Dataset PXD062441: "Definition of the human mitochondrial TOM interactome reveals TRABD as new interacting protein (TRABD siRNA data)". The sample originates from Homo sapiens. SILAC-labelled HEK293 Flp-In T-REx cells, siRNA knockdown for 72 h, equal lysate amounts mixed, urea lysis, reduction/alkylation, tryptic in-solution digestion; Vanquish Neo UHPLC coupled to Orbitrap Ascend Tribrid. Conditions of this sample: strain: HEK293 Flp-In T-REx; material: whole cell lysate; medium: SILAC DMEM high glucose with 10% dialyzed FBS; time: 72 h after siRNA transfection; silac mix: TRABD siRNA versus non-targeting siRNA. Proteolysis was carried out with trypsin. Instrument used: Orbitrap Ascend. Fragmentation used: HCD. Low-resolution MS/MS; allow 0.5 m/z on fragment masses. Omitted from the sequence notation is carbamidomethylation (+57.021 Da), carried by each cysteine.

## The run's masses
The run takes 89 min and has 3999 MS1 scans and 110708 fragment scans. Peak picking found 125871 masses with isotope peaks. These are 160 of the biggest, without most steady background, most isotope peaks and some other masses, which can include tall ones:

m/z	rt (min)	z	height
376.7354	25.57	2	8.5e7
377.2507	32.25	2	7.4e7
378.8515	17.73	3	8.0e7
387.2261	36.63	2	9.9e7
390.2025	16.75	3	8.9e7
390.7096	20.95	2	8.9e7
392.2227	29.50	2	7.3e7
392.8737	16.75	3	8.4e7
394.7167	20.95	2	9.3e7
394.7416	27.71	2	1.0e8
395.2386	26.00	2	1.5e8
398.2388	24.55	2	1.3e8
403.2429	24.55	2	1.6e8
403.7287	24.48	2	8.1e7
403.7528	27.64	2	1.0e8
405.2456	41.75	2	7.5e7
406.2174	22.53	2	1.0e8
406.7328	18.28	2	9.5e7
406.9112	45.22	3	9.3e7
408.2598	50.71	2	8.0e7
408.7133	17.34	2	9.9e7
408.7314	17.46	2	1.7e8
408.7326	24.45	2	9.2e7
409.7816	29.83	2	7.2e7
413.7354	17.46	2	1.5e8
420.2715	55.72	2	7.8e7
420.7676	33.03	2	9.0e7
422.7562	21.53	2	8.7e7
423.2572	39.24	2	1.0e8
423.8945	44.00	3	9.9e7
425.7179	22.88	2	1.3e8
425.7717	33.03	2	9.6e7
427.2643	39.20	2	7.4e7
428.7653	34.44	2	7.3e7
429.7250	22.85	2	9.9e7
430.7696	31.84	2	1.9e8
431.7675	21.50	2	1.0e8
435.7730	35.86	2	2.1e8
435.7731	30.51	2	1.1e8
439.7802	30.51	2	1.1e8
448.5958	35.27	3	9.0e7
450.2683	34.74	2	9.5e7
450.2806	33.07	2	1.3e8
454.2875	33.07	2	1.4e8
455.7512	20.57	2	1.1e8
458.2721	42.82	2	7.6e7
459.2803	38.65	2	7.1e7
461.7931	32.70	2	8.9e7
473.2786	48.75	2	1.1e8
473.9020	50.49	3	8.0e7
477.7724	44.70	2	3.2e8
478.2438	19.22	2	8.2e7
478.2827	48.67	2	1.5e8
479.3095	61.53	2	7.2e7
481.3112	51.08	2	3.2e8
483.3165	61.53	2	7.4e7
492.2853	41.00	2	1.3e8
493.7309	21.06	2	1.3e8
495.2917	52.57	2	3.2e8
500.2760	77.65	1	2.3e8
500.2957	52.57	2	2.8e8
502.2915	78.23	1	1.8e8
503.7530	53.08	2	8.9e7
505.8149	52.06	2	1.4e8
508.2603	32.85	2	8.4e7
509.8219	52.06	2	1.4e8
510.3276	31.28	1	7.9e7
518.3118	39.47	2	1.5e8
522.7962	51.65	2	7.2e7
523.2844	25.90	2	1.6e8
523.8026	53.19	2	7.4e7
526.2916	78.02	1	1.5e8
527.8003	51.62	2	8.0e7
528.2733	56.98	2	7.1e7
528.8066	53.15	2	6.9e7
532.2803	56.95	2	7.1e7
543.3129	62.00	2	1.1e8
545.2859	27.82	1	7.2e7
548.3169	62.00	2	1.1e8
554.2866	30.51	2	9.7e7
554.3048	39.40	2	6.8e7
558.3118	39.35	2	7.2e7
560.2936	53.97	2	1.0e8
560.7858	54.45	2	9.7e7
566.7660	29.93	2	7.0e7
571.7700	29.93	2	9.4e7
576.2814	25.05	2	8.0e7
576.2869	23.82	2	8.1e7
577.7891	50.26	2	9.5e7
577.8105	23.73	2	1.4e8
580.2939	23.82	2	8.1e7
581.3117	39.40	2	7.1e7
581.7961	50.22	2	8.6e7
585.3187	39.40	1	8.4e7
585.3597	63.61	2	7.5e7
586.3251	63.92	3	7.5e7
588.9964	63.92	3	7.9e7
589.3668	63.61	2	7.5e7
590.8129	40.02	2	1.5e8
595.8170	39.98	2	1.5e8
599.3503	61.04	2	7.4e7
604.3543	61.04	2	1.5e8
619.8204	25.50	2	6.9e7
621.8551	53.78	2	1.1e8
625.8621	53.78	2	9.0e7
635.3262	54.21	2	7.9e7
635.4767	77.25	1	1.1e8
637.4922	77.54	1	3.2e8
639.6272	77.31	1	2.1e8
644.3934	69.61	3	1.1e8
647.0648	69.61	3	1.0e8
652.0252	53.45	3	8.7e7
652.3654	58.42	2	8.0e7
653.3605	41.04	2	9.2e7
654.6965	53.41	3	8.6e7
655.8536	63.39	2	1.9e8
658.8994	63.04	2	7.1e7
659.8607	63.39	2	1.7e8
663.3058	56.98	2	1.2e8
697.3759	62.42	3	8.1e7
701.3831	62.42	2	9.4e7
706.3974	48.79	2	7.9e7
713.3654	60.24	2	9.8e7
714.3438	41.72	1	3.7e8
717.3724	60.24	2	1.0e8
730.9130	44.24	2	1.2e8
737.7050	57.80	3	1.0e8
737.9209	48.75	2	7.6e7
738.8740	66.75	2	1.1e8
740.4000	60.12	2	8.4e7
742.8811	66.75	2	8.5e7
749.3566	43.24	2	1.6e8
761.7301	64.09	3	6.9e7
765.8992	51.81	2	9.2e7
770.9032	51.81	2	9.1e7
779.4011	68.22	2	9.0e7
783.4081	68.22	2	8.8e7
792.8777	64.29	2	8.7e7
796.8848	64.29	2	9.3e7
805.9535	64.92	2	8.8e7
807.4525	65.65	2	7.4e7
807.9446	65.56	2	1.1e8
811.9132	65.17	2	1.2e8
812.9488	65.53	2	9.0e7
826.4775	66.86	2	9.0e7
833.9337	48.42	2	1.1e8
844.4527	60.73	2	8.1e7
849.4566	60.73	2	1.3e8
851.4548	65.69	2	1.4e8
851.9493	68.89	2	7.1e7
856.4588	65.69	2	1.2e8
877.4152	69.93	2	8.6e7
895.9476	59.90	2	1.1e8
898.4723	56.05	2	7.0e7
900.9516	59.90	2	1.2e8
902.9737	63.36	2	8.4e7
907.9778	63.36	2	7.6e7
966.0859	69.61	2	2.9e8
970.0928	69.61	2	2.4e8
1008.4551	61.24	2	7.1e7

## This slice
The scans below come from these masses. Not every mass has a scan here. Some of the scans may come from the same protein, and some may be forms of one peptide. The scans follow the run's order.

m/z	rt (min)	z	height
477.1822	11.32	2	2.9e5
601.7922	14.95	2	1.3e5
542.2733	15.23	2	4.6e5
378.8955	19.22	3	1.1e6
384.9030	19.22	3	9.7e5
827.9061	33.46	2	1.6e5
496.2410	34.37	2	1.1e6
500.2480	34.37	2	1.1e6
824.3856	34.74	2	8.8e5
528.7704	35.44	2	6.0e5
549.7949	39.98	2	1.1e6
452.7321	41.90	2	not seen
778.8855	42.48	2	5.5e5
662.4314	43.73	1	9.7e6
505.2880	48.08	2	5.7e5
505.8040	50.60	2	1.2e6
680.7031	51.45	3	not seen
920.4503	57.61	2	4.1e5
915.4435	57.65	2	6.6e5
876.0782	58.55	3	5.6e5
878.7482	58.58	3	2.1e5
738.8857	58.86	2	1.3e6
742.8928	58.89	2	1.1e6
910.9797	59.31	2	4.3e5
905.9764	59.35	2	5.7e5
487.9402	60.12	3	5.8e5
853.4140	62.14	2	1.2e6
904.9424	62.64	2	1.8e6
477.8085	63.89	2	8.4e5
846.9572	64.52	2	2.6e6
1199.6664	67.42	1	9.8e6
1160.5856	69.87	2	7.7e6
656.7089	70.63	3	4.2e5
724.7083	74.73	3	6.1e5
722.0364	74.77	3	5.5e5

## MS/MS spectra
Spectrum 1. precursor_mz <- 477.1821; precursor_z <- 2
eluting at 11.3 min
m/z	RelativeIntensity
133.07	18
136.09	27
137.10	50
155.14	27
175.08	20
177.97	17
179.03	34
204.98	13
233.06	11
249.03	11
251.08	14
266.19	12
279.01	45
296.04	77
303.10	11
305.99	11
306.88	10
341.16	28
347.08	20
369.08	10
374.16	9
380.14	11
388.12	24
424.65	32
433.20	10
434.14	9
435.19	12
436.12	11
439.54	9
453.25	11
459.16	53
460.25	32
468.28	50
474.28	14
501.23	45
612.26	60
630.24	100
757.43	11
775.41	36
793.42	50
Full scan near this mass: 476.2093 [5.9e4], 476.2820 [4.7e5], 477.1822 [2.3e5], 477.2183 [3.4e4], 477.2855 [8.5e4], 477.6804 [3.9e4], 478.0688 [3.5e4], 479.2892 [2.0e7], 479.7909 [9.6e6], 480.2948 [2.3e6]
Marked peaks:
y1 +K[Label:13C(6)15N(2)] 155.14
y3 +GE 341.16
y4 +C 501.23
y4^2 251.08
y5 +E 630.24
y6 +Y 793.42
b3 +CYE 453.25
y1-18 137.10
y2-18 266.19
b3-18 435.19
a1 133.07
a2 296.04
precursor-18^2 468.28
imm. Y 136.09
Peptide: CYECGEK[Label:13C(6)15N(2)]
Certainty: confident, 99%
Source protein: Serine/arginine-rich splicing factor 7 (SRSF7, Q16629)

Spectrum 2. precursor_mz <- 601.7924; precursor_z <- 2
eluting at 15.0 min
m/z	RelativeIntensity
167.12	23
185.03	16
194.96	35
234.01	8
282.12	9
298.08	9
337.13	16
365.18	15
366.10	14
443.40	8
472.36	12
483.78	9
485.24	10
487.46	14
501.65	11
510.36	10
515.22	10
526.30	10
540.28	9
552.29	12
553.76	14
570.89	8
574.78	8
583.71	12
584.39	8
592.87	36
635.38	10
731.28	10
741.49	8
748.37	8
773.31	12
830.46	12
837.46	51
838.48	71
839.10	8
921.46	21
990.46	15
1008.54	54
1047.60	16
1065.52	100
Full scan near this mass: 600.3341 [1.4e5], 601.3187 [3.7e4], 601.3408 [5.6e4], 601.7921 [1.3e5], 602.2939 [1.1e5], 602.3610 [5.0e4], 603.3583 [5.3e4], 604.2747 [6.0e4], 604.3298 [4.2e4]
Marked peaks:
y1 +R[Label:13C(6)15N(4)] 185.03
y4 +VST 472.36
y5 +Y 635.38
y8 +GTQ 921.46
y9 +S 1008.54
y10 +G 1065.52
b2 +HG 194.96
b3 +S 282.12
b7 731.28
b8 +V 830.46
y10-18 1047.60
a6 540.28
a2 or y1-18 167.12
y9-18 or a10 990.46
precursor-18^2 592.87
Peptide: HGSGTQYVSTR[Label:13C(6)15N(4)]
Certainty: confident, 99%
Source protein: Protein ARK2N (ARK2N, Q96B23)

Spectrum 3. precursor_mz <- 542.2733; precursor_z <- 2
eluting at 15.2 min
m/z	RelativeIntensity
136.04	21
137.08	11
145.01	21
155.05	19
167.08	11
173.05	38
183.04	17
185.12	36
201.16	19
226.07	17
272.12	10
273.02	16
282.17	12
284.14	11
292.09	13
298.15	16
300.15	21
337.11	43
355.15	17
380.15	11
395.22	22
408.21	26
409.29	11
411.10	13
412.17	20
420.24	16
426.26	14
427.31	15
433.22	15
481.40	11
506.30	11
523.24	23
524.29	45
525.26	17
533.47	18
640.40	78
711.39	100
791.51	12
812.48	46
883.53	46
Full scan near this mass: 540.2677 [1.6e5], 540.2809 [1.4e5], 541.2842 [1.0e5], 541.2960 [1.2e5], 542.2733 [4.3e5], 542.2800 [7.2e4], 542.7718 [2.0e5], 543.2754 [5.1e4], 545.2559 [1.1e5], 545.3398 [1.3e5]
Marked peaks:
y1 +K[Label:13C(6)15N(2)] 155.05
y2 +E 284.14
y3 +Q 412.17
y5 +VE 640.40
y6 +A 711.39
y7 +T 812.48
y8 +A 883.53
b2 +EA 201.16
b3 +A 272.12
y3-17 395.22
y4-17 524.29
b2-18 183.04
b4-18 355.15
b5-18 426.26
a2 173.05
precursor-18^2 533.47
Peptide: EAATAVEQEK[Label:13C(6)15N(2)]
Certainty: confident, 99%
Source protein: BAG family molecular chaperone regulator 2 (BAG2, O95816)

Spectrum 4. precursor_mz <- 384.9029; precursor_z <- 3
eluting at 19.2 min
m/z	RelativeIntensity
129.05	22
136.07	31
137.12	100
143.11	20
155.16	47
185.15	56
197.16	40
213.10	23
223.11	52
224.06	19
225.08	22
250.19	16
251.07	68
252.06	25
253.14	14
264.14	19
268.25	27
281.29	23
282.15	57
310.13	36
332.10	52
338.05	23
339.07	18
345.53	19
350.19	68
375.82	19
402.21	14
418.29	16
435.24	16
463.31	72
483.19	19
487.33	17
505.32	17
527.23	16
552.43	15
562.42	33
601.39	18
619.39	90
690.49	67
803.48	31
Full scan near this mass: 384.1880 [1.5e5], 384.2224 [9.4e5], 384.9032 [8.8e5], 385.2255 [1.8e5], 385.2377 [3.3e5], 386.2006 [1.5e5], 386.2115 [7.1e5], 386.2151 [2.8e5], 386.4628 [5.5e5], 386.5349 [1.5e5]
Marked peaks:
y1 +R[Label:13C(6)15N(4)] 185.15
y2 +P 282.15
y3 +K[Label:13C(6)15N(2)] 418.29
y4 +S 505.32
y5 +G 562.42
y6 +G 619.39
y6^2 310.13
y7 +A 690.49
y7^2 345.53
y8 +L 803.48
y8^2 402.21
b2 +HL 251.07
b3 +V 350.19
b4 +L 463.31
y2-18 264.14
y4-18 487.33
y6-18 601.39
a2 223.11
Peptide: HLVLAGGSK[Label:13C(6)15N(2)]PR[Label:13C(6)15N(4)]
Certainty: confident, 99%
Source protein: Transcription elongation factor SPT5 (SUPT5H, O00267)

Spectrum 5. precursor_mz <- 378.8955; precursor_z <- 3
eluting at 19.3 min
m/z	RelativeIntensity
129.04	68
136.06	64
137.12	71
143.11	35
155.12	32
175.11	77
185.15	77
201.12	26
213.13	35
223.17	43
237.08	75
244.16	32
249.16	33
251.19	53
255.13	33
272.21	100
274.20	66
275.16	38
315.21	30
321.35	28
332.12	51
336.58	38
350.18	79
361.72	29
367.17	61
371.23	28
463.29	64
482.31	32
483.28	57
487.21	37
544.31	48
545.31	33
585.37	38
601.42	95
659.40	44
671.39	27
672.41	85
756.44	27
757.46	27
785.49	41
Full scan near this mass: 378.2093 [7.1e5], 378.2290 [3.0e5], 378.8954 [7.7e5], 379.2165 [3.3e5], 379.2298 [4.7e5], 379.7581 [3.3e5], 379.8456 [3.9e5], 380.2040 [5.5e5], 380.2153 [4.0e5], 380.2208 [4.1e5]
Relative to scan 4, this peptide measures about 18.02 Da lighter. Shared peaks include that scan's b2, b3 and b4. Moved by the same mass, divided by the ion's charge: that scan's y4 to 487.21, y5 to 544.31, y6 to 601.42, y7 to 672.41, y7^2 to 336.58.
Marked peaks:
y1 +R 175.11
y2 +P 272.21
y4 +SK 487.21
y5 +G 544.31
y6 +G 601.42
y7 +A 672.41
y7^2 336.58
y8 +L 785.49
b2 +HL 251.19
b3 +V 350.18
b4 +L 463.29
a2 223.17
y6^3 or y3^2 201.12
Peptide: HLVLAGGSKPR
Certainty: confident, 99%
Source protein: Transcription elongation factor SPT5 (SUPT5H, O00267)

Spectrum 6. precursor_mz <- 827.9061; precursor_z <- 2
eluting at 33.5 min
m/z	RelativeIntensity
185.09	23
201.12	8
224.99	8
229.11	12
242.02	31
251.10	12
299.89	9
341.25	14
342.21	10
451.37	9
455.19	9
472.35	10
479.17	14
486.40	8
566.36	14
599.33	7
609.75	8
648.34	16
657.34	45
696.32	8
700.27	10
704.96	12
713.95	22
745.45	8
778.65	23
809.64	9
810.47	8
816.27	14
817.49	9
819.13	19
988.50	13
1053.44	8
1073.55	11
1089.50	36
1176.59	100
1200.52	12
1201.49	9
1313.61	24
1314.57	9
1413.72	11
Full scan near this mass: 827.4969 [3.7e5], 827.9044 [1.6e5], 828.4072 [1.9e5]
Marked peaks:
y1 +R[Label:13C(6)15N(4)] 185.09
y4 +SVD 486.40
y5 +I 599.33
y6 +T 700.27
y8 +CQ 988.50
y9 +T 1089.50
y10 +S 1176.59
y11 +H 1313.61
y11^2 657.34
y12^2 +L 713.95
y13^2 +E 778.65
b2 +VE 229.11
b3 +L 342.21
b4 +H 479.17
b5 +S 566.36
y11-18^2 648.34
y12-18^2 704.96
a2 201.12
precursor-18^2 819.13
y11 13C 1314.57
Peptide: VELHSTCQTISVDR[Label:13C(6)15N(4)]
Certainty: confident, 99%
Source protein: Transcription elongation factor SPT5 (SUPT5H, O00267)

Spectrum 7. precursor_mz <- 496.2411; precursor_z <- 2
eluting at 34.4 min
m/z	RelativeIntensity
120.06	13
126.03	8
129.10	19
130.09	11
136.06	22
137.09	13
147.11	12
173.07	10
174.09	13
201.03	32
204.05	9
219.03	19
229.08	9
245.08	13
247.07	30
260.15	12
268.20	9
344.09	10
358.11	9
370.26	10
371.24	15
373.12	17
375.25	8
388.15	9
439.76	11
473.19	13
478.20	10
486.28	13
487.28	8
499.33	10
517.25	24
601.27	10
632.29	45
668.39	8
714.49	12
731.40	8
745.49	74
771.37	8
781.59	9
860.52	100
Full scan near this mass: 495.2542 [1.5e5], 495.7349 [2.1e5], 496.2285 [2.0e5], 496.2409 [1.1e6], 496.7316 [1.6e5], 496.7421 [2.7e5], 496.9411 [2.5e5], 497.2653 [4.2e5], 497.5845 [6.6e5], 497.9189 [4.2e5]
Marked peaks:
y1 +K 147.11
y2 +L 260.15
y3 +Q 388.15
y4 +E 517.25
y5 +D 632.29
y6 +L 745.49
y7 +D 860.52
b2 +MD 247.07
y1-18 129.10
y3-18 370.26
y3-17 371.24
y4-18 499.33
b2-18 229.08
a2 219.03
Peptide: MDLDEQLK
Certainty: confident, 99%
Source protein: Transcription elongation factor SPT5 (SUPT5H, O00267)

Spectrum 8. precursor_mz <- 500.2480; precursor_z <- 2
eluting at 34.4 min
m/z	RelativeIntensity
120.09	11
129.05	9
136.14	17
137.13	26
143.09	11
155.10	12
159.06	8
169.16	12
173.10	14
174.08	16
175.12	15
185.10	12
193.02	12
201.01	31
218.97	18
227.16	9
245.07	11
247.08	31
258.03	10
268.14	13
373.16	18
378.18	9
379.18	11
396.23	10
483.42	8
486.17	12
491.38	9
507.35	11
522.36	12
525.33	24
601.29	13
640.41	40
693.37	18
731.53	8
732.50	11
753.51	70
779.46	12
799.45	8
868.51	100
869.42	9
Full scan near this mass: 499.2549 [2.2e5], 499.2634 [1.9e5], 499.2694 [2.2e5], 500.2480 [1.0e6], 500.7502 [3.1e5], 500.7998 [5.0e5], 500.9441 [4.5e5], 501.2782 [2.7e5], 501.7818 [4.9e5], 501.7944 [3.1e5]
Compared with scan 7, the neutral mass is about 8.01 Da heavier. The peaks in common include scan 7's b2. Shifted by that mass: scan 7's y1 to 155.10, y2 to 268.14, y3 to 396.23, y4 to 525.33, y5 to 640.41.
Marked peaks:
y1 +K[Label:13C(6)15N(2)] 155.10
y2 +L 268.14
y3 +Q 396.23
y4 +E 525.33
y5 +D 640.41
y6 +L 753.51
y7 +D 868.51
b2 +MD 247.08
y1-18 137.13
y3-18 378.18
y4-18 507.35
precursor-18^2 491.38
y7 13C 869.42
Peptide: MDLDEQLK[Label:13C(6)15N(2)]
Certainty: confident, 99%
Source protein: Transcription elongation factor SPT5 (SUPT5H, O00267)

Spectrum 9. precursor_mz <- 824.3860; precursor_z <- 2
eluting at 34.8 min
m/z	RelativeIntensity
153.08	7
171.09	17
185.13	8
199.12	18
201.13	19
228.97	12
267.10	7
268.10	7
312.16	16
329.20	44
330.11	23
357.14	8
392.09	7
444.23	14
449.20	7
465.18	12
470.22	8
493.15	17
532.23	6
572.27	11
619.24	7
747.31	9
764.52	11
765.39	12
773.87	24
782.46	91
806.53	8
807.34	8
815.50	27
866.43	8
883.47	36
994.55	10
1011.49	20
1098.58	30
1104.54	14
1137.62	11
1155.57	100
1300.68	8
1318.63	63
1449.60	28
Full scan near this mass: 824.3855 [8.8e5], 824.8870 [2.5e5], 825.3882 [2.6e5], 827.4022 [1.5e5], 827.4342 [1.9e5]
Marked peaks:
y1 +R[Label:13C(6)15N(4)] 185.13
y3 +GS 329.20
y4 +D 444.23
y5 +Q 572.27
y7 +PL 782.46
y8 +T 883.47
y9 +Q 1011.49
y10 +S 1098.58
y11 +G 1155.57
y12 +Y 1318.63
y13 +M 1449.60
y14^2 +P 773.87
b2 +TP 199.12
b4 +MY 493.15
y9-17 994.55
y11-18 1137.62
y12-18 1300.68
b5-18 532.23
b6-18 619.24
b7-18 747.31
a2 171.09
a4 465.18
b3-18 or y3-17 312.16
b7 or y7-17 765.39
precursor-18^2 815.50
Peptide: TPMYGSQTPLQDGSR[Label:13C(6)15N(4)]
Certainty: confident, 99%
Source protein: Transcription elongation factor SPT5 (SUPT5H, O00267)

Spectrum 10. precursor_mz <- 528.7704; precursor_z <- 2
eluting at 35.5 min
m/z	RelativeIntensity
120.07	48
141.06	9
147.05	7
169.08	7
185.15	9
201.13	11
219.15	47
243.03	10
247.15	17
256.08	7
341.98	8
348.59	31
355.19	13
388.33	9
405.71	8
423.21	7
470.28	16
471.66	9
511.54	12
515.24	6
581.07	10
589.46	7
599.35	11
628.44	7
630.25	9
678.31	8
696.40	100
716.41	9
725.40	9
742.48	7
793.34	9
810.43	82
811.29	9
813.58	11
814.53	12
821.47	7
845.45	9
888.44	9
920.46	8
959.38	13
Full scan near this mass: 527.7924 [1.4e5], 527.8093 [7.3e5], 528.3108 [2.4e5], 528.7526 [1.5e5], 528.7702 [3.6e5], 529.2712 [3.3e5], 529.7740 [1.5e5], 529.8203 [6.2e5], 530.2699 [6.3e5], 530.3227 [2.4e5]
Marked peaks:
y1 +R[Label:13C(6)15N(4)] 185.15
y2 +A 256.08
y3 +V 355.19
y4 +D 470.28
y5 +E 599.35
y6 +P 696.40
y6^2 348.59
y7 +N 810.43
y7^2 405.71
b2 +FV 247.15
y6-18 678.31
y7-17 793.34
a2 219.15
y7 13C 811.29
Peptide: FVNPEDVAR[Label:13C(6)15N(4)]
Certainty: confident, 99%
Source protein: Heat shock 70 kDa protein 14 (HSPA14, Q0VDF9)

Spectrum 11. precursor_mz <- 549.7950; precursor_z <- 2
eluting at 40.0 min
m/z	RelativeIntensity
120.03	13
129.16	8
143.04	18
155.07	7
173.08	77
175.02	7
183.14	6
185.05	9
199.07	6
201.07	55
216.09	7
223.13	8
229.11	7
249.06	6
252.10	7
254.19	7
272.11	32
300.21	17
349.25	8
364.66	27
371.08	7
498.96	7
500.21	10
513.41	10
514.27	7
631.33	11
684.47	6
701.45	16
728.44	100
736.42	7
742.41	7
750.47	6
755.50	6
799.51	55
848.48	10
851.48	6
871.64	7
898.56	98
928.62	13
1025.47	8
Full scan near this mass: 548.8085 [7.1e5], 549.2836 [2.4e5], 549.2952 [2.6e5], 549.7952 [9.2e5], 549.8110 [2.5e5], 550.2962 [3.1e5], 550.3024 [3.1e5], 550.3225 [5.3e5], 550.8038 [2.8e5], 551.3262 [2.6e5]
Marked peaks:
y1 +R[Label:13C(6)15N(4)] 185.05
y2 +S 272.11
y4 +LD 500.21
y5 +M 631.33
y6 +P 728.44
y6^2 364.66
y7 +A 799.51
y8 +V 898.56
b2 +TV 201.07
b3 +V 300.21
b4 +A 371.08
y2-18 254.19
b2-18 183.14
a2 173.08
a7 684.47
Peptide: TVVAPMLDSR[Label:13C(6)15N(4)]
Certainty: confident, 99%
Source protein: Procollagen galactosyltransferase 1 (COLGALT1, Q8NBJ5)

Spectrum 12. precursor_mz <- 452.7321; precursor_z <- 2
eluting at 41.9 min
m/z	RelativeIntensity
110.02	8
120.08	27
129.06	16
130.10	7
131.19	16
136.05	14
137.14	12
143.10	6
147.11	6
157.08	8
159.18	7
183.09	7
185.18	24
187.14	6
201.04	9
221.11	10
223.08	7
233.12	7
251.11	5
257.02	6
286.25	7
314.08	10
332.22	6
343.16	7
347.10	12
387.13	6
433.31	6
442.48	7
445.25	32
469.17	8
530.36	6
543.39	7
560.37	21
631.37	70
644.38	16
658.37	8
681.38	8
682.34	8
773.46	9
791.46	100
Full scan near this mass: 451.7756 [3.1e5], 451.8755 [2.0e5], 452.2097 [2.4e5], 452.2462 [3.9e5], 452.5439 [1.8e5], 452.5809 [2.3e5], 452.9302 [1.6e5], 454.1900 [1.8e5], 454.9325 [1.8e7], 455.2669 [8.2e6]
Marked peaks:
y1 +R[Label:13C(6)15N(4)] 185.18
y2 +F 332.22
y3 +L 445.25
y4 +D 560.37
y5 +A 631.37
y6 +C 791.46
y4-17 543.39
y6-18 773.46
imm. F 120.08
Peptide: ICADLFR[Label:13C(6)15N(4)]
Certainty: tentative, 50%
Close rivals: LCADLFR[Label:13C(6)15N(4)] [tentative, 50%]
Source protein: Heat shock 70 kDa protein 1-like (HSPA1L, P34931) (or a close relative)

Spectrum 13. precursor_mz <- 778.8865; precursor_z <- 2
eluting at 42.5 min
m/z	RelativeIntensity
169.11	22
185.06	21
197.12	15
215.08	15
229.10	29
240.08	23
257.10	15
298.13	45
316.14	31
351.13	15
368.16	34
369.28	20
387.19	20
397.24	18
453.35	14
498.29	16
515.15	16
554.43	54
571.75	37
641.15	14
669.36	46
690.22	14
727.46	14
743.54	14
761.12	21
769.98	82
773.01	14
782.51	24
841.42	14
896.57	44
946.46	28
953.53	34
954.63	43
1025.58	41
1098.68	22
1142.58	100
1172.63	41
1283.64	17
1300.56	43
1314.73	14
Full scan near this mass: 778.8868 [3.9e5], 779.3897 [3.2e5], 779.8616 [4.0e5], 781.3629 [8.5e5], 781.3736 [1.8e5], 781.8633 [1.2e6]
Marked peaks:
y1 +R[Label:13C(6)15N(4)] 185.06
y2 +L 298.13
y4 +QQ 554.43
y5 +D 669.36
y6 +L 782.51
y7 +N 896.57
y8 +E 1025.58
y9 +F 1172.63
y10 +Q 1300.56
b2 +QQ 257.10
y10-17 1283.64
b2-17 240.08
b3-17 368.16
b4-17 515.15
a2 229.10
precursor-18^2 769.98
Peptide: QQQFENLDQQLR[Label:13C(6)15N(4)]
Certainty: confident, 99%
Source protein: Sorting nexin-2 (SNX2, O60749)

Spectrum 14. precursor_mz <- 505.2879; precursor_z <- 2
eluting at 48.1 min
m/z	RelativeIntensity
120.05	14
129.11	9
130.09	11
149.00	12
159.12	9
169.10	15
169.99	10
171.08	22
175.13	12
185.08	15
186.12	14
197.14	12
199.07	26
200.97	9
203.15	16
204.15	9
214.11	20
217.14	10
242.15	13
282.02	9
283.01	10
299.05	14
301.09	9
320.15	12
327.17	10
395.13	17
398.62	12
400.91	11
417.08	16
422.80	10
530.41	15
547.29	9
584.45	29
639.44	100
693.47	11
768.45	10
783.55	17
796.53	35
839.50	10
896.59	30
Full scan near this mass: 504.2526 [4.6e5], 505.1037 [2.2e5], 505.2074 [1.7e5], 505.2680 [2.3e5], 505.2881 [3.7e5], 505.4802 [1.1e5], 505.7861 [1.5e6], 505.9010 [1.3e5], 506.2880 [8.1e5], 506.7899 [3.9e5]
Marked peaks:
y1 +R[Label:13C(6)15N(4)] 185.08
y3 +PL 395.13
y5 +PF 639.44
y5^2 320.15
y6 +E 768.45
y7 +A 839.50
y8 +G 896.59
b2 +LG 171.08
b3 +A 242.15
a3 214.11
imm. F 120.05
Peptide: LGAEPFPLR[Label:13C(6)15N(4)]
Certainty: confident, 99%
Source protein: TRPM8 channel-associated factor 1 (TCAF1, Q9Y4C2)

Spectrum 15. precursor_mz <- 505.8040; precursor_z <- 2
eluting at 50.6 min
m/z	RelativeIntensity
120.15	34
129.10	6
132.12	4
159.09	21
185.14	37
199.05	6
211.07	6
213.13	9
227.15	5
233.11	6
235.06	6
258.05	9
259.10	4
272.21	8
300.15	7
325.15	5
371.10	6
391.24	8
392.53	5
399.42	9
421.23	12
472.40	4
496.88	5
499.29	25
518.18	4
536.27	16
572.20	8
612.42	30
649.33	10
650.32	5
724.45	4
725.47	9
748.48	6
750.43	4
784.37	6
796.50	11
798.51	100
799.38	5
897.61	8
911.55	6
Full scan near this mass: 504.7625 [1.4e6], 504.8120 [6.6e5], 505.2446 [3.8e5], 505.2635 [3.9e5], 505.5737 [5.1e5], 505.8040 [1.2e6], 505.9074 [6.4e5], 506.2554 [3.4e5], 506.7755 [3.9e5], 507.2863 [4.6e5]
Marked peaks:
y4 499.29
y5 +L 612.42
y6 +W 798.51
y7 +I 911.55
b2 +VI 213.13
y1 or a2 185.14
precursor-18^2 496.88
imm. W 159.09
y6 13C 799.38
Peptide: VIWLQSVR[Label:13C(6)15N(4)]
Certainty: confident, 99%
Source protein: Chaperone Ric-8A (RIC8A, Q9NPQ8)

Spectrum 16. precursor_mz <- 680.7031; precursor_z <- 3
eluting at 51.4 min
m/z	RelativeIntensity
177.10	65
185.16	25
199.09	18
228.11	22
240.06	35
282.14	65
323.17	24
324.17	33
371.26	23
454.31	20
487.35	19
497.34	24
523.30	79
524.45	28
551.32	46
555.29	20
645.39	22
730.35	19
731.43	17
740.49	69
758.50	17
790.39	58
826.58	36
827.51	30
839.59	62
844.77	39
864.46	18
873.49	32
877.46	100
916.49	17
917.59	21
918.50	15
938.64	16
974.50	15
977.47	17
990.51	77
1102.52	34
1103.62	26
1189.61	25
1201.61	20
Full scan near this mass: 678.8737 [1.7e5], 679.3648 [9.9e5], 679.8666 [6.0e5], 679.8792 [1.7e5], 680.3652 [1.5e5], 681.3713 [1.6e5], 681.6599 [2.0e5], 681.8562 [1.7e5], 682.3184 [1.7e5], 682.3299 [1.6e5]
Marked peaks:
y1 +R[Label:13C(6)15N(4)] 185.16
y3^2 +VI 199.09
y4 +G 454.31
y5 +T 555.29
y7 +GQ 740.49
y8 +V 839.59
y9 +V 938.64
b5 645.39
b5^2 323.17
b6 +L 758.50
b7 +D 873.49
b8 +T 974.50
b9 +Q 1102.52
b10 +V 1201.61
b9 13C 1103.62
Peptide: VR[Label:13C(6)15N(4)]DTYLDTQVVGQTGVIR[Label:13C(6)15N(4)]
Certainty: confident, 99%
Source protein: Transcription elongation factor SPT5 (SUPT5H, O00267)

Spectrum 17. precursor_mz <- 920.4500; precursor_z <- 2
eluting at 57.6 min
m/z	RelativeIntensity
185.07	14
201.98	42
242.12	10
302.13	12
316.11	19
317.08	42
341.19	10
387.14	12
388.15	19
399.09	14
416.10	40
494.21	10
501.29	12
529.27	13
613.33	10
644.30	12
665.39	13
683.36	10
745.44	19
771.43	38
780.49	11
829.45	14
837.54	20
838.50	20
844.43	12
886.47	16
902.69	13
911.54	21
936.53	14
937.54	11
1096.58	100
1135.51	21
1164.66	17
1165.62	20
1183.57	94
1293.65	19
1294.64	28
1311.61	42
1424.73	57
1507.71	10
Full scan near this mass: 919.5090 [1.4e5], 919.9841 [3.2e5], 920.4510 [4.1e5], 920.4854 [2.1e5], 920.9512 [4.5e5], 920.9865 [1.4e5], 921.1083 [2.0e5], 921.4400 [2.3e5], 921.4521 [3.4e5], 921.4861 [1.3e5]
Marked peaks:
y5 613.33
y7 +SA 771.43
y8 +D 886.47
y10 +PL 1096.58
y11 +S 1183.57
y12 +Q 1311.61
y13 +L 1424.73
b2 +NS 201.98
b3 +D 317.08
b4 +V 416.10
b5 +L 529.27
y11-18 1165.62
y12-18 1293.65
y12-17 1294.64
b2-17 185.07
b4-17 399.09
b9-18 936.53
a4 388.15
a5 501.29
precursor-18^2 911.54
Peptide: NSDVLQSPLDSAAR[Label:13C(6)15N(4)]DEL
Certainty: confident, 99%
Source protein: Procollagen galactosyltransferase 1 (COLGALT1, Q8NBJ5)

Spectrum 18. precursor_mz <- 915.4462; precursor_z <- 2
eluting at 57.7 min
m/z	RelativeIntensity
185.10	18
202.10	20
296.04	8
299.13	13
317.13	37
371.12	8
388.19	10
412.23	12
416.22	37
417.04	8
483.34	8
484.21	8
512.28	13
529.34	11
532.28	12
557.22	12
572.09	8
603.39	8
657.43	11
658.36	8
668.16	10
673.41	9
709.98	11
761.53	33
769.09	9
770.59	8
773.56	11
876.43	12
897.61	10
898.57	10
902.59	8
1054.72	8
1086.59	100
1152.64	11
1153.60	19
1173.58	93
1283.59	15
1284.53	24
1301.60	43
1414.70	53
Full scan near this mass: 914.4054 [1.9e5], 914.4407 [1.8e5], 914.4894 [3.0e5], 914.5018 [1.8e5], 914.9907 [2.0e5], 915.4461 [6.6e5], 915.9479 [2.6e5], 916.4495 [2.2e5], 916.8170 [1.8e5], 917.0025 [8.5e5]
Compared with scan 17, the neutral mass is about 10.01 Da lighter. Shared peaks include scan 17's b2, b3, b4 and b5. Shifted by that mass: scan 17's y5 to 603.39, y7 to 761.53, y8 to 876.43, y10 to 1086.59, y11 to 1173.58.
Marked peaks:
y4 532.28
y5 +A 603.39
y7 +SA 761.53
y8 +D 876.43
y10 +PL 1086.59
y11 +S 1173.58
y12 +Q 1301.60
y13 +L 1414.70
b2 +NS 202.10
b3 +D 317.13
b4 +V 416.22
b5 +L 529.34
b6 +Q 657.43
y12-18 1283.59
b2-17 185.10
b3-18 299.13
b5-17 512.28
a4 388.19
b4 13C 417.04
Peptide: NSDVLQSPLDSAARDEL
Certainty: confident, 99%
Source protein: Procollagen galactosyltransferase 1 (COLGALT1, Q8NBJ5)

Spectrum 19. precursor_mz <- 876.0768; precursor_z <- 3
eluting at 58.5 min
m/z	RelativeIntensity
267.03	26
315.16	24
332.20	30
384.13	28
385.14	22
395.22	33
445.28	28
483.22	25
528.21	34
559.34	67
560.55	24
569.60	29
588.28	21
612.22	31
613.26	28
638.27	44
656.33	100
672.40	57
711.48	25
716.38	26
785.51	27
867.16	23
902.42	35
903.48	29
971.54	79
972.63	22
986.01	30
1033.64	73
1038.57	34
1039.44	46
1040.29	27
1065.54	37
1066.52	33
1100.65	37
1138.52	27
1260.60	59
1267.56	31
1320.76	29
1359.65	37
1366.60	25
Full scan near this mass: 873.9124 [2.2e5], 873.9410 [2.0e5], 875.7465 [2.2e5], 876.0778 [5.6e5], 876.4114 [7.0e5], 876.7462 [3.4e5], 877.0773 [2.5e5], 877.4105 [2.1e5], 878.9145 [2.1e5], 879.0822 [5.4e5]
Marked peaks:
y3 +QGK 332.20
y4 +L 445.28
y5 +N 559.34
y6 +I 672.40
y7 +L 785.51
y9 +GE 971.54
y10 +E 1100.65
y11 +C 1260.60
y12 +V 1359.65
y18^2 986.01
b2 +EH 267.03
b4 +NF 528.21
b5 +Q 656.33
b9 1039.44
b10 +V 1138.52
b10^2 569.60
b11 +E 1267.56
b12 +V 1366.60
y3-17 315.16
b5-18 638.27
y9 13C 972.63
b9 13C 1040.29
Peptide: EHNFQPGDNVEVCEGELINLQGK
Certainty: confident, 99%
Source protein: Transcription elongation factor SPT5 (SUPT5H, O00267)

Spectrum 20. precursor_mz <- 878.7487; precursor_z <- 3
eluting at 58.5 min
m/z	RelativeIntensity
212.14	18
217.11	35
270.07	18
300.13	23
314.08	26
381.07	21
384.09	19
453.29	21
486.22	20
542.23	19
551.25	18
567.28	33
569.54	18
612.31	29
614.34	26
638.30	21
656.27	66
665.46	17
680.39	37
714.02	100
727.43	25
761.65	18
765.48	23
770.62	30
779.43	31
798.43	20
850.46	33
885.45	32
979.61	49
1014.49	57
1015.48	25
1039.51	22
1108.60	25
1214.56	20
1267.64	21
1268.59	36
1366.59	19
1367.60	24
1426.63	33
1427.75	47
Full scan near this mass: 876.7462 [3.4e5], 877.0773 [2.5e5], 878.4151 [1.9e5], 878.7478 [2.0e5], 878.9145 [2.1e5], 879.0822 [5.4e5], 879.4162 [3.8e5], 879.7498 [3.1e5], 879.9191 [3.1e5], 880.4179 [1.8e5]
Compared with scan 19, the neutral mass is about 8.02 Da heavier. Recurring here: scan 19's b5, b9, b11 and b12. Moved by the same mass: scan 19's y4 to 453.29, y5 to 567.28, y6 to 680.39, y9 to 979.61, y10 to 1108.60.
Marked peaks:
y2 +GK[Label:13C(6)15N(2)] 212.14
y4 +LQ 453.29
y5 +N 567.28
y6 +I 680.39
y9 +GEL 979.61
y10 +E 1108.60
y11 +C 1268.59
y12 +V 1367.60
y14^2 +VE 798.43
b3 +EHN 381.07
b5 +FQ 656.27
b9 1039.51
b11 +VE 1267.64
b12 +V 1366.59
b5-18 638.30
Peptide: EHNFQPGDNVEVCEGELINLQGK[Label:13C(6)15N(2)]
Certainty: confident, 99%
Source protein: Transcription elongation factor SPT5 (SUPT5H, O00267)

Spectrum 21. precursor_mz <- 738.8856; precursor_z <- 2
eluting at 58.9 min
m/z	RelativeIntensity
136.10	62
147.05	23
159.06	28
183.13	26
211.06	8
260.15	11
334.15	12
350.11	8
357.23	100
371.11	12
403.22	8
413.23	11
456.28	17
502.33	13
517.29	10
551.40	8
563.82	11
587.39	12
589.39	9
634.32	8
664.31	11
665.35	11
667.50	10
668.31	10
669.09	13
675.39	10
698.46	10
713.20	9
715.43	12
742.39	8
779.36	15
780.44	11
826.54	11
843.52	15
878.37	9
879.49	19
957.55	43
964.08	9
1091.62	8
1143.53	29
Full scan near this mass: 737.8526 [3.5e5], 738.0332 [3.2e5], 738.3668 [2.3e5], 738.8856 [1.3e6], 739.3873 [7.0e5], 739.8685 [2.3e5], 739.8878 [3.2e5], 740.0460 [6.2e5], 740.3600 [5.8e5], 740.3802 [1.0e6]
Marked peaks:
y1 +K 147.05
y2 +I 260.15
y3 +P 357.23
y4 +V 456.28
y5 +M 587.39
y6 +Q 715.43
y7 +Q 843.52
y8 +N 957.55
y9 +W 1143.53
b3 +LGY 334.15
b5 +WN 634.32
imm. Y 136.10
imm. W 159.06
Peptide: LGYWNQQMVPIK
Certainty: confident, 99%
Source protein: Transcription elongation factor SPT5 (SUPT5H, O00267)

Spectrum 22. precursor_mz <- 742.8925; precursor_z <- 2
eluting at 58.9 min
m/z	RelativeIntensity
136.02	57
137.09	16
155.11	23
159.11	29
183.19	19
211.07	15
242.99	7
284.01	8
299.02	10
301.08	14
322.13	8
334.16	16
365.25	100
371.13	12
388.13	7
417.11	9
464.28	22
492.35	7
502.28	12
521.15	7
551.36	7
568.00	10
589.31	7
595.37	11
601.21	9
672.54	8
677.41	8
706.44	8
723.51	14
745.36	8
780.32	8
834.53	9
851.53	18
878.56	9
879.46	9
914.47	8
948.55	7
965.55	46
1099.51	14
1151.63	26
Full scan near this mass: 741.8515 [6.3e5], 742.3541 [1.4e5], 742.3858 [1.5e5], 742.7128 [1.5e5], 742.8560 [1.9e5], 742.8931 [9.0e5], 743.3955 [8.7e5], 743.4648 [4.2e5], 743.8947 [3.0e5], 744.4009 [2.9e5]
Compared with scan 21, this peptide measures about 8.01 Da heavier. The peaks in common include scan 21's b3. Shifted by that mass: scan 21's y1 to 155.11, y3 to 365.25, y4 to 464.28, y5 to 595.37, y6 to 723.51.
Marked peaks:
y1 +K[Label:13C(6)15N(2)] 155.11
y3 +PI 365.25
y4 +V 464.28
y5 +M 595.37
y6 +Q 723.51
y7 +Q 851.53
y8 +N 965.55
y9 +W 1151.63
b3 +LGY 334.16
y6-17 706.44
y7-17 834.53
y8-17 948.55
b4-18 502.28
b6-17 745.36
a4 492.35
imm. Y 136.02
imm. W 159.11
Peptide: LGYWNQQMVPIK[Label:13C(6)15N(2)]
Certainty: confident, 99%
Source protein: Transcription elongation factor SPT5 (SUPT5H, O00267)

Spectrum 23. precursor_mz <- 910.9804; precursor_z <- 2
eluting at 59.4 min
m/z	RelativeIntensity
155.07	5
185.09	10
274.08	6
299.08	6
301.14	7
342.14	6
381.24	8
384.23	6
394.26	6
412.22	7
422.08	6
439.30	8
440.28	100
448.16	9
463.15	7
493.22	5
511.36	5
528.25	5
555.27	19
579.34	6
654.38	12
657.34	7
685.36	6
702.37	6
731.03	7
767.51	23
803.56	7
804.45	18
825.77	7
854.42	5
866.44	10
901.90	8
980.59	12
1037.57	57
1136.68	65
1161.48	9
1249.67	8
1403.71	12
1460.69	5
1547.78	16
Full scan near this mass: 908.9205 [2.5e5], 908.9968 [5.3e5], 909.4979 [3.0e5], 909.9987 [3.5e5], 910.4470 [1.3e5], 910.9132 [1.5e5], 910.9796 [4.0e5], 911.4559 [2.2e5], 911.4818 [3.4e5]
Marked peaks:
y1 +R[Label:13C(6)15N(4)] 185.09
y4 +PSA 440.28
y5 +D 555.27
y6 +V 654.38
y7 +L 767.51
y8 +V 866.44
y9 +N 980.59
y10 +G 1037.57
y11 +V 1136.68
y12 +I 1249.67
y14 +PG 1403.71
y14^2 702.37
y15^2 +G 731.03
y17^2 +CS 854.42
b2 +LC 274.08
b7 685.36
a7 657.34
y16 or b16-18 1547.78
precursor-18^2 901.90
Peptide: LCSGPGIVGNVLVDPSAR[Label:13C(6)15N(4)]
Certainty: confident, 99%
Source protein: Mannose-1-phosphate guanylyltransferase catalytic subunit beta (GMPPB, Q9Y5P6)

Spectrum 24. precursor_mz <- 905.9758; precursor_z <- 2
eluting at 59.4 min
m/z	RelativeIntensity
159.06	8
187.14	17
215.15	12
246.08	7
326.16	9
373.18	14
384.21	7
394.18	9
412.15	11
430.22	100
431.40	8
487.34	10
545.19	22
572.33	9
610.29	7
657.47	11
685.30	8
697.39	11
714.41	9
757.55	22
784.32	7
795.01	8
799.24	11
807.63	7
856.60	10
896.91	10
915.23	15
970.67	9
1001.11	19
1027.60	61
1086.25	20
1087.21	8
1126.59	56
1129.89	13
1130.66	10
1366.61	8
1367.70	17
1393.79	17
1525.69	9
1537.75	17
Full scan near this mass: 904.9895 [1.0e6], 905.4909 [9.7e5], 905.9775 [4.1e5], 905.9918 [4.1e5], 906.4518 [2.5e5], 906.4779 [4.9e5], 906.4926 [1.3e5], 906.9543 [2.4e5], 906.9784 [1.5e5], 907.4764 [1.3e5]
Compared with scan 23, the neutral mass is about 10.01 Da lighter. Shared peaks include scan 23's b7. Shifted by that mass: that scan's y4 to 430.22, y5 to 545.19, y7 to 757.55, y8 to 856.60, y9 to 970.67.
Marked peaks:
y4 430.22
y5 +D 545.19
y7 +LV 757.55
y8 +V 856.60
y9 +N 970.67
y10 +G 1027.60
y11 +V 1126.59
y14 +PGI 1393.79
y14^2 697.39
y16 +SG 1537.75
b6 572.33
b7 +I 685.30
b8 +V 784.32
y4-18 412.15
a5 487.34
a7 657.47
precursor-18^2 896.91
y4 13C 431.40
Peptide: LCSGPGIVGNVLVDPSAR
Certainty: confident, 99%
Source protein: Mannose-1-phosphate guanylyltransferase catalytic subunit beta (GMPPB, Q9Y5P6)

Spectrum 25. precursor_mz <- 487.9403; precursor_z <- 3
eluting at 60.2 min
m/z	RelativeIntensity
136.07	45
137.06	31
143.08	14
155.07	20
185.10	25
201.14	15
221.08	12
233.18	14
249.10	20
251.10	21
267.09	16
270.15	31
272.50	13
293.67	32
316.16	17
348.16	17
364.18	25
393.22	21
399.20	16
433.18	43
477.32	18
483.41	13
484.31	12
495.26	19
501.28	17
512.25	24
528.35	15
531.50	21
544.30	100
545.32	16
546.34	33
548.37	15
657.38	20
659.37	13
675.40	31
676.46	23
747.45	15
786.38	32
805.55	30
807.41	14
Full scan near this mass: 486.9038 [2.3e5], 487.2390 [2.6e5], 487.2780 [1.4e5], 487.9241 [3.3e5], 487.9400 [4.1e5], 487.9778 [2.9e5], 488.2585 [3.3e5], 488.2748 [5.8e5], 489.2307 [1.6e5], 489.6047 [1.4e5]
Marked peaks:
y1 +R[Label:13C(6)15N(4)] 185.10
y4 +PFD 544.30
y5 +L 657.38
y6 +E 786.38
b2 +LH 251.10
b3 +L 364.18
b4 +I 477.32
b5 +A 548.37
b7 +QE 805.55
b2-18 233.18
y4 13C 545.32
Peptide: LHLIAQELPFDR[Label:13C(6)15N(4)]
Certainty: confident, 99%
Source protein: Exocyst complex component 5 (EXOC5, O00471)

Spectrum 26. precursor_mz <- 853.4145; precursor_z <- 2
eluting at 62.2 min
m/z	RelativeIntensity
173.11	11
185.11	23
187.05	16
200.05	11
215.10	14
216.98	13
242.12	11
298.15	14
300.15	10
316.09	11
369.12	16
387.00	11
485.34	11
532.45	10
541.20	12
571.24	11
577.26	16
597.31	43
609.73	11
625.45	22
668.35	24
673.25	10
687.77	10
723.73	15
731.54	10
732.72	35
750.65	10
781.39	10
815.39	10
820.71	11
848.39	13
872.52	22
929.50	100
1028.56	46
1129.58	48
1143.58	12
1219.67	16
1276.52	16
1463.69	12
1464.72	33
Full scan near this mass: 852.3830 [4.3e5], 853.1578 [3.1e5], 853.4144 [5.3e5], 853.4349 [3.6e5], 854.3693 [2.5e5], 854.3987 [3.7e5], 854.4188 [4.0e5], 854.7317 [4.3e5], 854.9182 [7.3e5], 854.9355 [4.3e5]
Marked peaks:
y1 +R[Label:13C(6)15N(4)] 185.11
y3 +SP 369.12
y5 +PM 597.31
y6 +A 668.35
y7 +F 815.39
y8 +G 872.52
y9 +G 929.50
y10 +V 1028.56
y11 +T 1129.58
y12 +F 1276.52
b2 +DV 215.10
b3 +T 316.09
b5 +NF 577.26
b3-18 298.15
a2 187.05
Peptide: DVTNFTVGGFAPMSPR[Label:13C(6)15N(4)]
Certainty: confident, 99%
Source protein: Transcription elongation factor SPT5 (SUPT5H, O00267)

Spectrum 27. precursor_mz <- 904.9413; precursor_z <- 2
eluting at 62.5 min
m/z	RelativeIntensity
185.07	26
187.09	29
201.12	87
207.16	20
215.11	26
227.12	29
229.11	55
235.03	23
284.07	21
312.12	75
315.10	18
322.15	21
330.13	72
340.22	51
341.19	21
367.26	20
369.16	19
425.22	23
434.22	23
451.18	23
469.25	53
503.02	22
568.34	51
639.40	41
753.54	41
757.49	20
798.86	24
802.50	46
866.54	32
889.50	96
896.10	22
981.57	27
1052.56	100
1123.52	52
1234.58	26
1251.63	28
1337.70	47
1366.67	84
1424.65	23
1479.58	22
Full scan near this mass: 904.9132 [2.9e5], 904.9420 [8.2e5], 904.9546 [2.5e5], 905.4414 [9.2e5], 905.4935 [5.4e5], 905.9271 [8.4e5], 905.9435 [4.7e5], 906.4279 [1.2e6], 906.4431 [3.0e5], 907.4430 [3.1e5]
Marked peaks:
y3 +NAK[Label:13C(6)15N(2)] 340.22
y4 +E 469.25
y5 +V 568.34
y6 +A 639.40
y7 +Y 802.50
y8 +S 889.50
y9 +Y 1052.56
y10 +A 1123.52
y11 +Q 1251.63
y12 +D 1366.67
y13 +L 1479.58
b2 +DL 229.11
b3 +T 330.13
b7 757.49
y3-18 322.15
y4-18 451.18
y11-17 1234.58
b3-18 312.12
b4-18 425.22
a2 201.12
precursor-18^2 896.10
Peptide: DLTLDQAYSYAVENAK[Label:13C(6)15N(2)]
Certainty: confident, 99%
Source protein: Tryptophan--tRNA ligase, cytoplasmic (WARS1, P23381)

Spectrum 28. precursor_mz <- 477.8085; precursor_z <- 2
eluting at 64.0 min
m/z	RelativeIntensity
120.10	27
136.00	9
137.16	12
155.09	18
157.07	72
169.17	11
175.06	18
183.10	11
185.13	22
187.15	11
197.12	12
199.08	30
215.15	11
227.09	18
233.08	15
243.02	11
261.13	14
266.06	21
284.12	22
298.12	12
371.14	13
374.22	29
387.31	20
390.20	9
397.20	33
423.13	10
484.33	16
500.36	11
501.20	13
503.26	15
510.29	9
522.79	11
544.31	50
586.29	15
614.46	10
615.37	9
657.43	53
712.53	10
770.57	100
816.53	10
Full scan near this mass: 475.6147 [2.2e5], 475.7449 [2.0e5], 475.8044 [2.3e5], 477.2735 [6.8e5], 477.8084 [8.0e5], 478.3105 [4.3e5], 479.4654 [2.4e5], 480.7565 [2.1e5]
Marked peaks:
y1 +K[Label:13C(6)15N(2)] 155.09
y2 +E 284.12
y3 +L 397.20
y4 +F 544.31
y5 +I 657.43
y6 +L 770.57
b2 +AL 185.13
b3 +L 298.12
y1-18 137.16
a2 157.07
imm. F 120.10
Peptide: ALLIFLEK[Label:13C(6)15N(2)]
Certainty: confident, 99%
Source protein: Chaperone Ric-8A (RIC8A, Q9NPQ8)

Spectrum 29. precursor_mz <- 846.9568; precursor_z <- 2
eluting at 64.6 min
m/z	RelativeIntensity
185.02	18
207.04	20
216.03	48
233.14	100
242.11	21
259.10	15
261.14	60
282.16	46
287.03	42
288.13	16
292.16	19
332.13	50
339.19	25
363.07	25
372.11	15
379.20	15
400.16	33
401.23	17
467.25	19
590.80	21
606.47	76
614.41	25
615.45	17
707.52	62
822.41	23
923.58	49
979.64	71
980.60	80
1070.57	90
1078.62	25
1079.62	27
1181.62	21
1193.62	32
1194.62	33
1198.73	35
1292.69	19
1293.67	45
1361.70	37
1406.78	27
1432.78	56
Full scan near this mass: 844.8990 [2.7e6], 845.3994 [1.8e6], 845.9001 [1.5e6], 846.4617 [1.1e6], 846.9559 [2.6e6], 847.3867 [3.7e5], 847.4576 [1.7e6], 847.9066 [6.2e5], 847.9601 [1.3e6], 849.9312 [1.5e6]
Marked peaks:
y5 606.47
y6 +T 707.52
y7 +D 822.41
y8 +T 923.58
y9 +F 1070.57
y10 +Q 1198.73
y11 +Y 1361.70
y12 +A 1432.78
b2 +FI 261.14
b3 +A 332.13
y3-17 379.20
y10-17 1181.62
y10-18^2 590.80
a2 233.14
a4 467.25
Peptide: FIAYQFTDTPLQIK[Label:13C(6)15N(2)]
Certainty: confident, 99%
Source protein: Transcription elongation factor SPT5 (SUPT5H, O00267)

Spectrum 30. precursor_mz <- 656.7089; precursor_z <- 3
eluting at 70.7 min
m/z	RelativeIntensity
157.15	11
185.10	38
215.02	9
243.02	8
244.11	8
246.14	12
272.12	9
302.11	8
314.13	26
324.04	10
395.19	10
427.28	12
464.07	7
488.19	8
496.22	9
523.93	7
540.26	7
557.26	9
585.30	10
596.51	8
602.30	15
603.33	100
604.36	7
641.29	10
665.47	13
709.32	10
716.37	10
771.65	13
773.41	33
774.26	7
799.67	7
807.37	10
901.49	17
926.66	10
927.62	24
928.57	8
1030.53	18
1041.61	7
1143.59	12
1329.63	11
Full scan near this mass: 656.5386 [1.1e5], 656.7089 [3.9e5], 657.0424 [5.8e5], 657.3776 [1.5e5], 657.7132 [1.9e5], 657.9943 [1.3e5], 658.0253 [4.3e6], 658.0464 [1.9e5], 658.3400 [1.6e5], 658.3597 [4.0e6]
Marked peaks:
y5 603.33
y5^2 302.11
y6 +L 716.37
y7 +G 773.41
y8 +Q 901.49
y9 +E 1030.53
y10 +L 1143.59
y12 +SV 1329.63
y12^2 665.47
b3 +LAE 314.13
b4 +L 427.28
b5 +L 540.26
y4-18 488.19
y5-18 585.30
a2 157.15
y1 or b2 185.10
y14^2 or b15-18^2 771.65
y5 13C 604.36
y7 13C 774.26
Peptide: LAELLVSVLEQGLPPSHR[Label:13C(6)15N(4)]
Certainty: confident, 99%
Source protein: Chaperone Ric-8A (RIC8A, Q9NPQ8)

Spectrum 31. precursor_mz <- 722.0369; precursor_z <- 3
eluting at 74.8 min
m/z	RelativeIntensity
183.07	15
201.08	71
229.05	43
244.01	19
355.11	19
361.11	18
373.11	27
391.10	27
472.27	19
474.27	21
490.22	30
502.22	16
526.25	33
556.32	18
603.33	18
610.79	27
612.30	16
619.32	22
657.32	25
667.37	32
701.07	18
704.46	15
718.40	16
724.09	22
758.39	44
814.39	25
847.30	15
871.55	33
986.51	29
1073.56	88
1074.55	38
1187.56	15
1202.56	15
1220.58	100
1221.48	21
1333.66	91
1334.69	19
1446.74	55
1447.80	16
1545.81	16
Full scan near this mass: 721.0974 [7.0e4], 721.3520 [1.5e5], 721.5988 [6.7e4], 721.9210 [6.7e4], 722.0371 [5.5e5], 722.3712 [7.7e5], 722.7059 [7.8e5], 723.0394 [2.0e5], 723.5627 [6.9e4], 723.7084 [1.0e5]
Marked peaks:
y4 526.25
y5 +M 657.32
y6 +T 758.39
y7 +L 871.55
y8 +D 986.51
y9 +S 1073.56
y10 +F 1220.58
y10^2 610.79
y11 +L 1333.66
y11^2 667.37
y12 +I 1446.74
y12^2 724.09
y13 +V 1545.81
y14^2 +F 847.30
y15^3 +N 603.33
b2 +VE 229.05
b4 +EN 472.27
b5 +F 619.32
b6 +V 718.40
y10-18 1202.56
b7-17 814.39
a2 201.08
y9 13C 1074.55
y10 13C 1221.48
y11 13C 1334.69
y12 13C 1447.80
Peptide: VEENFVILFSDLTMHELK
Certainty: confident, 99%
Source protein: Transcription elongation factor SPT5 (SUPT5H, O00267)

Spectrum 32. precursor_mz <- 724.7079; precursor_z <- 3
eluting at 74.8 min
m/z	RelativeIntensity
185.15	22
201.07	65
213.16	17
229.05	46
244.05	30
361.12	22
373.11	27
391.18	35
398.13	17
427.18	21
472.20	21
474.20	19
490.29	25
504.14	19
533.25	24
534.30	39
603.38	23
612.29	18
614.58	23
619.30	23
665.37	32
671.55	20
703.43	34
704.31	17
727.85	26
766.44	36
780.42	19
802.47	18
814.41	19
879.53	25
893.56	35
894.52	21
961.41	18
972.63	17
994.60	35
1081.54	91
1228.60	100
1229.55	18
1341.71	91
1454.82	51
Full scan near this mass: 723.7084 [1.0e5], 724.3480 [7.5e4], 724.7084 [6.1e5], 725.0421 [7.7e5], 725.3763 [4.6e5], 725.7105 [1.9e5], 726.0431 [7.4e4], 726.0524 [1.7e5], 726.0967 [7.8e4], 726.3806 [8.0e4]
Compared with scan 31, this peptide measures about 8.01 Da heavier. The peaks in common include scan 31's b2, b4 and b5. Shifted by that mass: scan 31's y4 to 534.30, y5 to 665.37, y6 to 766.44, y7 to 879.53, y8 to 994.60.
Marked peaks:
y4 534.30
y5 +M 665.37
y6 +T 766.44
y7 +L 879.53
y8 +D 994.60
y9 +S 1081.54
y10 +F 1228.60
y10^2 614.58
y11 +L 1341.71
y11^2 671.55
y12 +I 1454.82
y12^2 727.85
y16^2 972.63
b2 +VE 229.05
b4 +EN 472.20
b5 +F 619.30
b7-17 814.41
a2 201.07
y10 13C 1229.55
Peptide: VEENFVILFSDLTMHELK[Label:13C(6)15N(2)]
Certainty: confident, 99%
Source protein: Transcription elongation factor SPT5 (SUPT5H, O00267)

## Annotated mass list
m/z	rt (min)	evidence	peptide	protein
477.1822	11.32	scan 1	CYECGEK[Label:13C(6)15N(2)]	SRSF7
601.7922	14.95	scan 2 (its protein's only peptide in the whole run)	HGSGTQYVSTR[Label:13C(6)15N(4)]	ARK2N (rests on one peptide)
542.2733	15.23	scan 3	EAATAVEQEK[Label:13C(6)15N(2)]	BAG2
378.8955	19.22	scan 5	HLVLAGGSKPR	SUPT5H
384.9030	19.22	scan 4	HLVLAGGSK[Label:13C(6)15N(2)]PR[Label:13C(6)15N(4)]	SUPT5H
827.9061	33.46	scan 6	VELHSTCQTISVDR[Label:13C(6)15N(4)]	SUPT5H
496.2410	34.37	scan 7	MDLDEQLK	SUPT5H
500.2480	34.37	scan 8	MDLDEQLK[Label:13C(6)15N(2)]	SUPT5H
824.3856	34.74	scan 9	TPMYGSQTPLQDGSR[Label:13C(6)15N(4)]	SUPT5H
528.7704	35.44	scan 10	FVNPEDVAR[Label:13C(6)15N(4)]	HSPA14
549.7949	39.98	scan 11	TVVAPMLDSR[Label:13C(6)15N(4)]	COLGALT1
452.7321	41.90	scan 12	ICADLFR[Label:13C(6)15N(4)] (I or L uncertain)	HSPA1L (or a close relative)
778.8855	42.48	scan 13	QQQFENLDQQLR[Label:13C(6)15N(4)]	SNX2
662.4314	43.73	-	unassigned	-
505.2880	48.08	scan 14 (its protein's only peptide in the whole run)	LGAEPFPLR[Label:13C(6)15N(4)]	TCAF1 (rests on one peptide)
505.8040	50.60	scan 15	VIWLQSVR[Label:13C(6)15N(4)]	RIC8A
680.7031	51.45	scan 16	VR[Label:13C(6)15N(4)]DTYLDTQVVGQTGVIR[Label:13C(6)15N(4)]	SUPT5H
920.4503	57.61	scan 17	NSDVLQSPLDSAAR[Label:13C(6)15N(4)]DEL	COLGALT1
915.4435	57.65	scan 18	NSDVLQSPLDSAARDEL	COLGALT1
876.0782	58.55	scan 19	EHNFQPGDNVEVCEGELINLQGK	SUPT5H
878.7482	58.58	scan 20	EHNFQPGDNVEVCEGELINLQGK[Label:13C(6)15N(2)]	SUPT5H
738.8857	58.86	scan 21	LGYWNQQMVPIK	SUPT5H
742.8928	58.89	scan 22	LGYWNQQMVPIK[Label:13C(6)15N(2)]	SUPT5H
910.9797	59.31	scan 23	LCSGPGIVGNVLVDPSAR[Label:13C(6)15N(4)]	GMPPB
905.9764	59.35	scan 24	LCSGPGIVGNVLVDPSAR	GMPPB
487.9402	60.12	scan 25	LHLIAQELPFDR[Label:13C(6)15N(4)]	EXOC5
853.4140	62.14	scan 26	DVTNFTVGGFAPMSPR[Label:13C(6)15N(4)]	SUPT5H
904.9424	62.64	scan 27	DLTLDQAYSYAVENAK[Label:13C(6)15N(2)]	WARS1
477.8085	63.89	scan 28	ALLIFLEK[Label:13C(6)15N(2)]	RIC8A
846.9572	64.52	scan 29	FIAYQFTDTPLQIK[Label:13C(6)15N(2)]	SUPT5H
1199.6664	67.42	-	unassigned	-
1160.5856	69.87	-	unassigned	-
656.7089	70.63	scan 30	LAELLVSVLEQGLPPSHR[Label:13C(6)15N(4)]	RIC8A
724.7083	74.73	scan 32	VEENFVILFSDLTMHELK[Label:13C(6)15N(2)]	SUPT5H
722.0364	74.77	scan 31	VEENFVILFSDLTMHELK	SUPT5H

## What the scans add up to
- Scans 4, 5, 6, 7, 8, 9, 16, 19, 20, 21, 22, 26, 29, 31 and 32: 10 peptides of Transcription elongation factor SPT5 (SUPT5H, O00267). These scans cover residues 200-213, 247-258, 417-439, 495-512, 642-668, 734-747, 784-798, 988-1005 and 1067-1074 of its 1087 residues.
- Scans 11, 17 and 18: 2 peptides of Procollagen galactosyltransferase 1 (COLGALT1, Q8NBJ5). These scans cover residues 186-195 and 606-622 of its 622 residues.
- Scans 15, 28 and 30: 3 peptides of Chaperone Ric-8A (RIC8A, Q9NPQ8). These scans cover residues 46-71 and 312-319 of its 531 residues.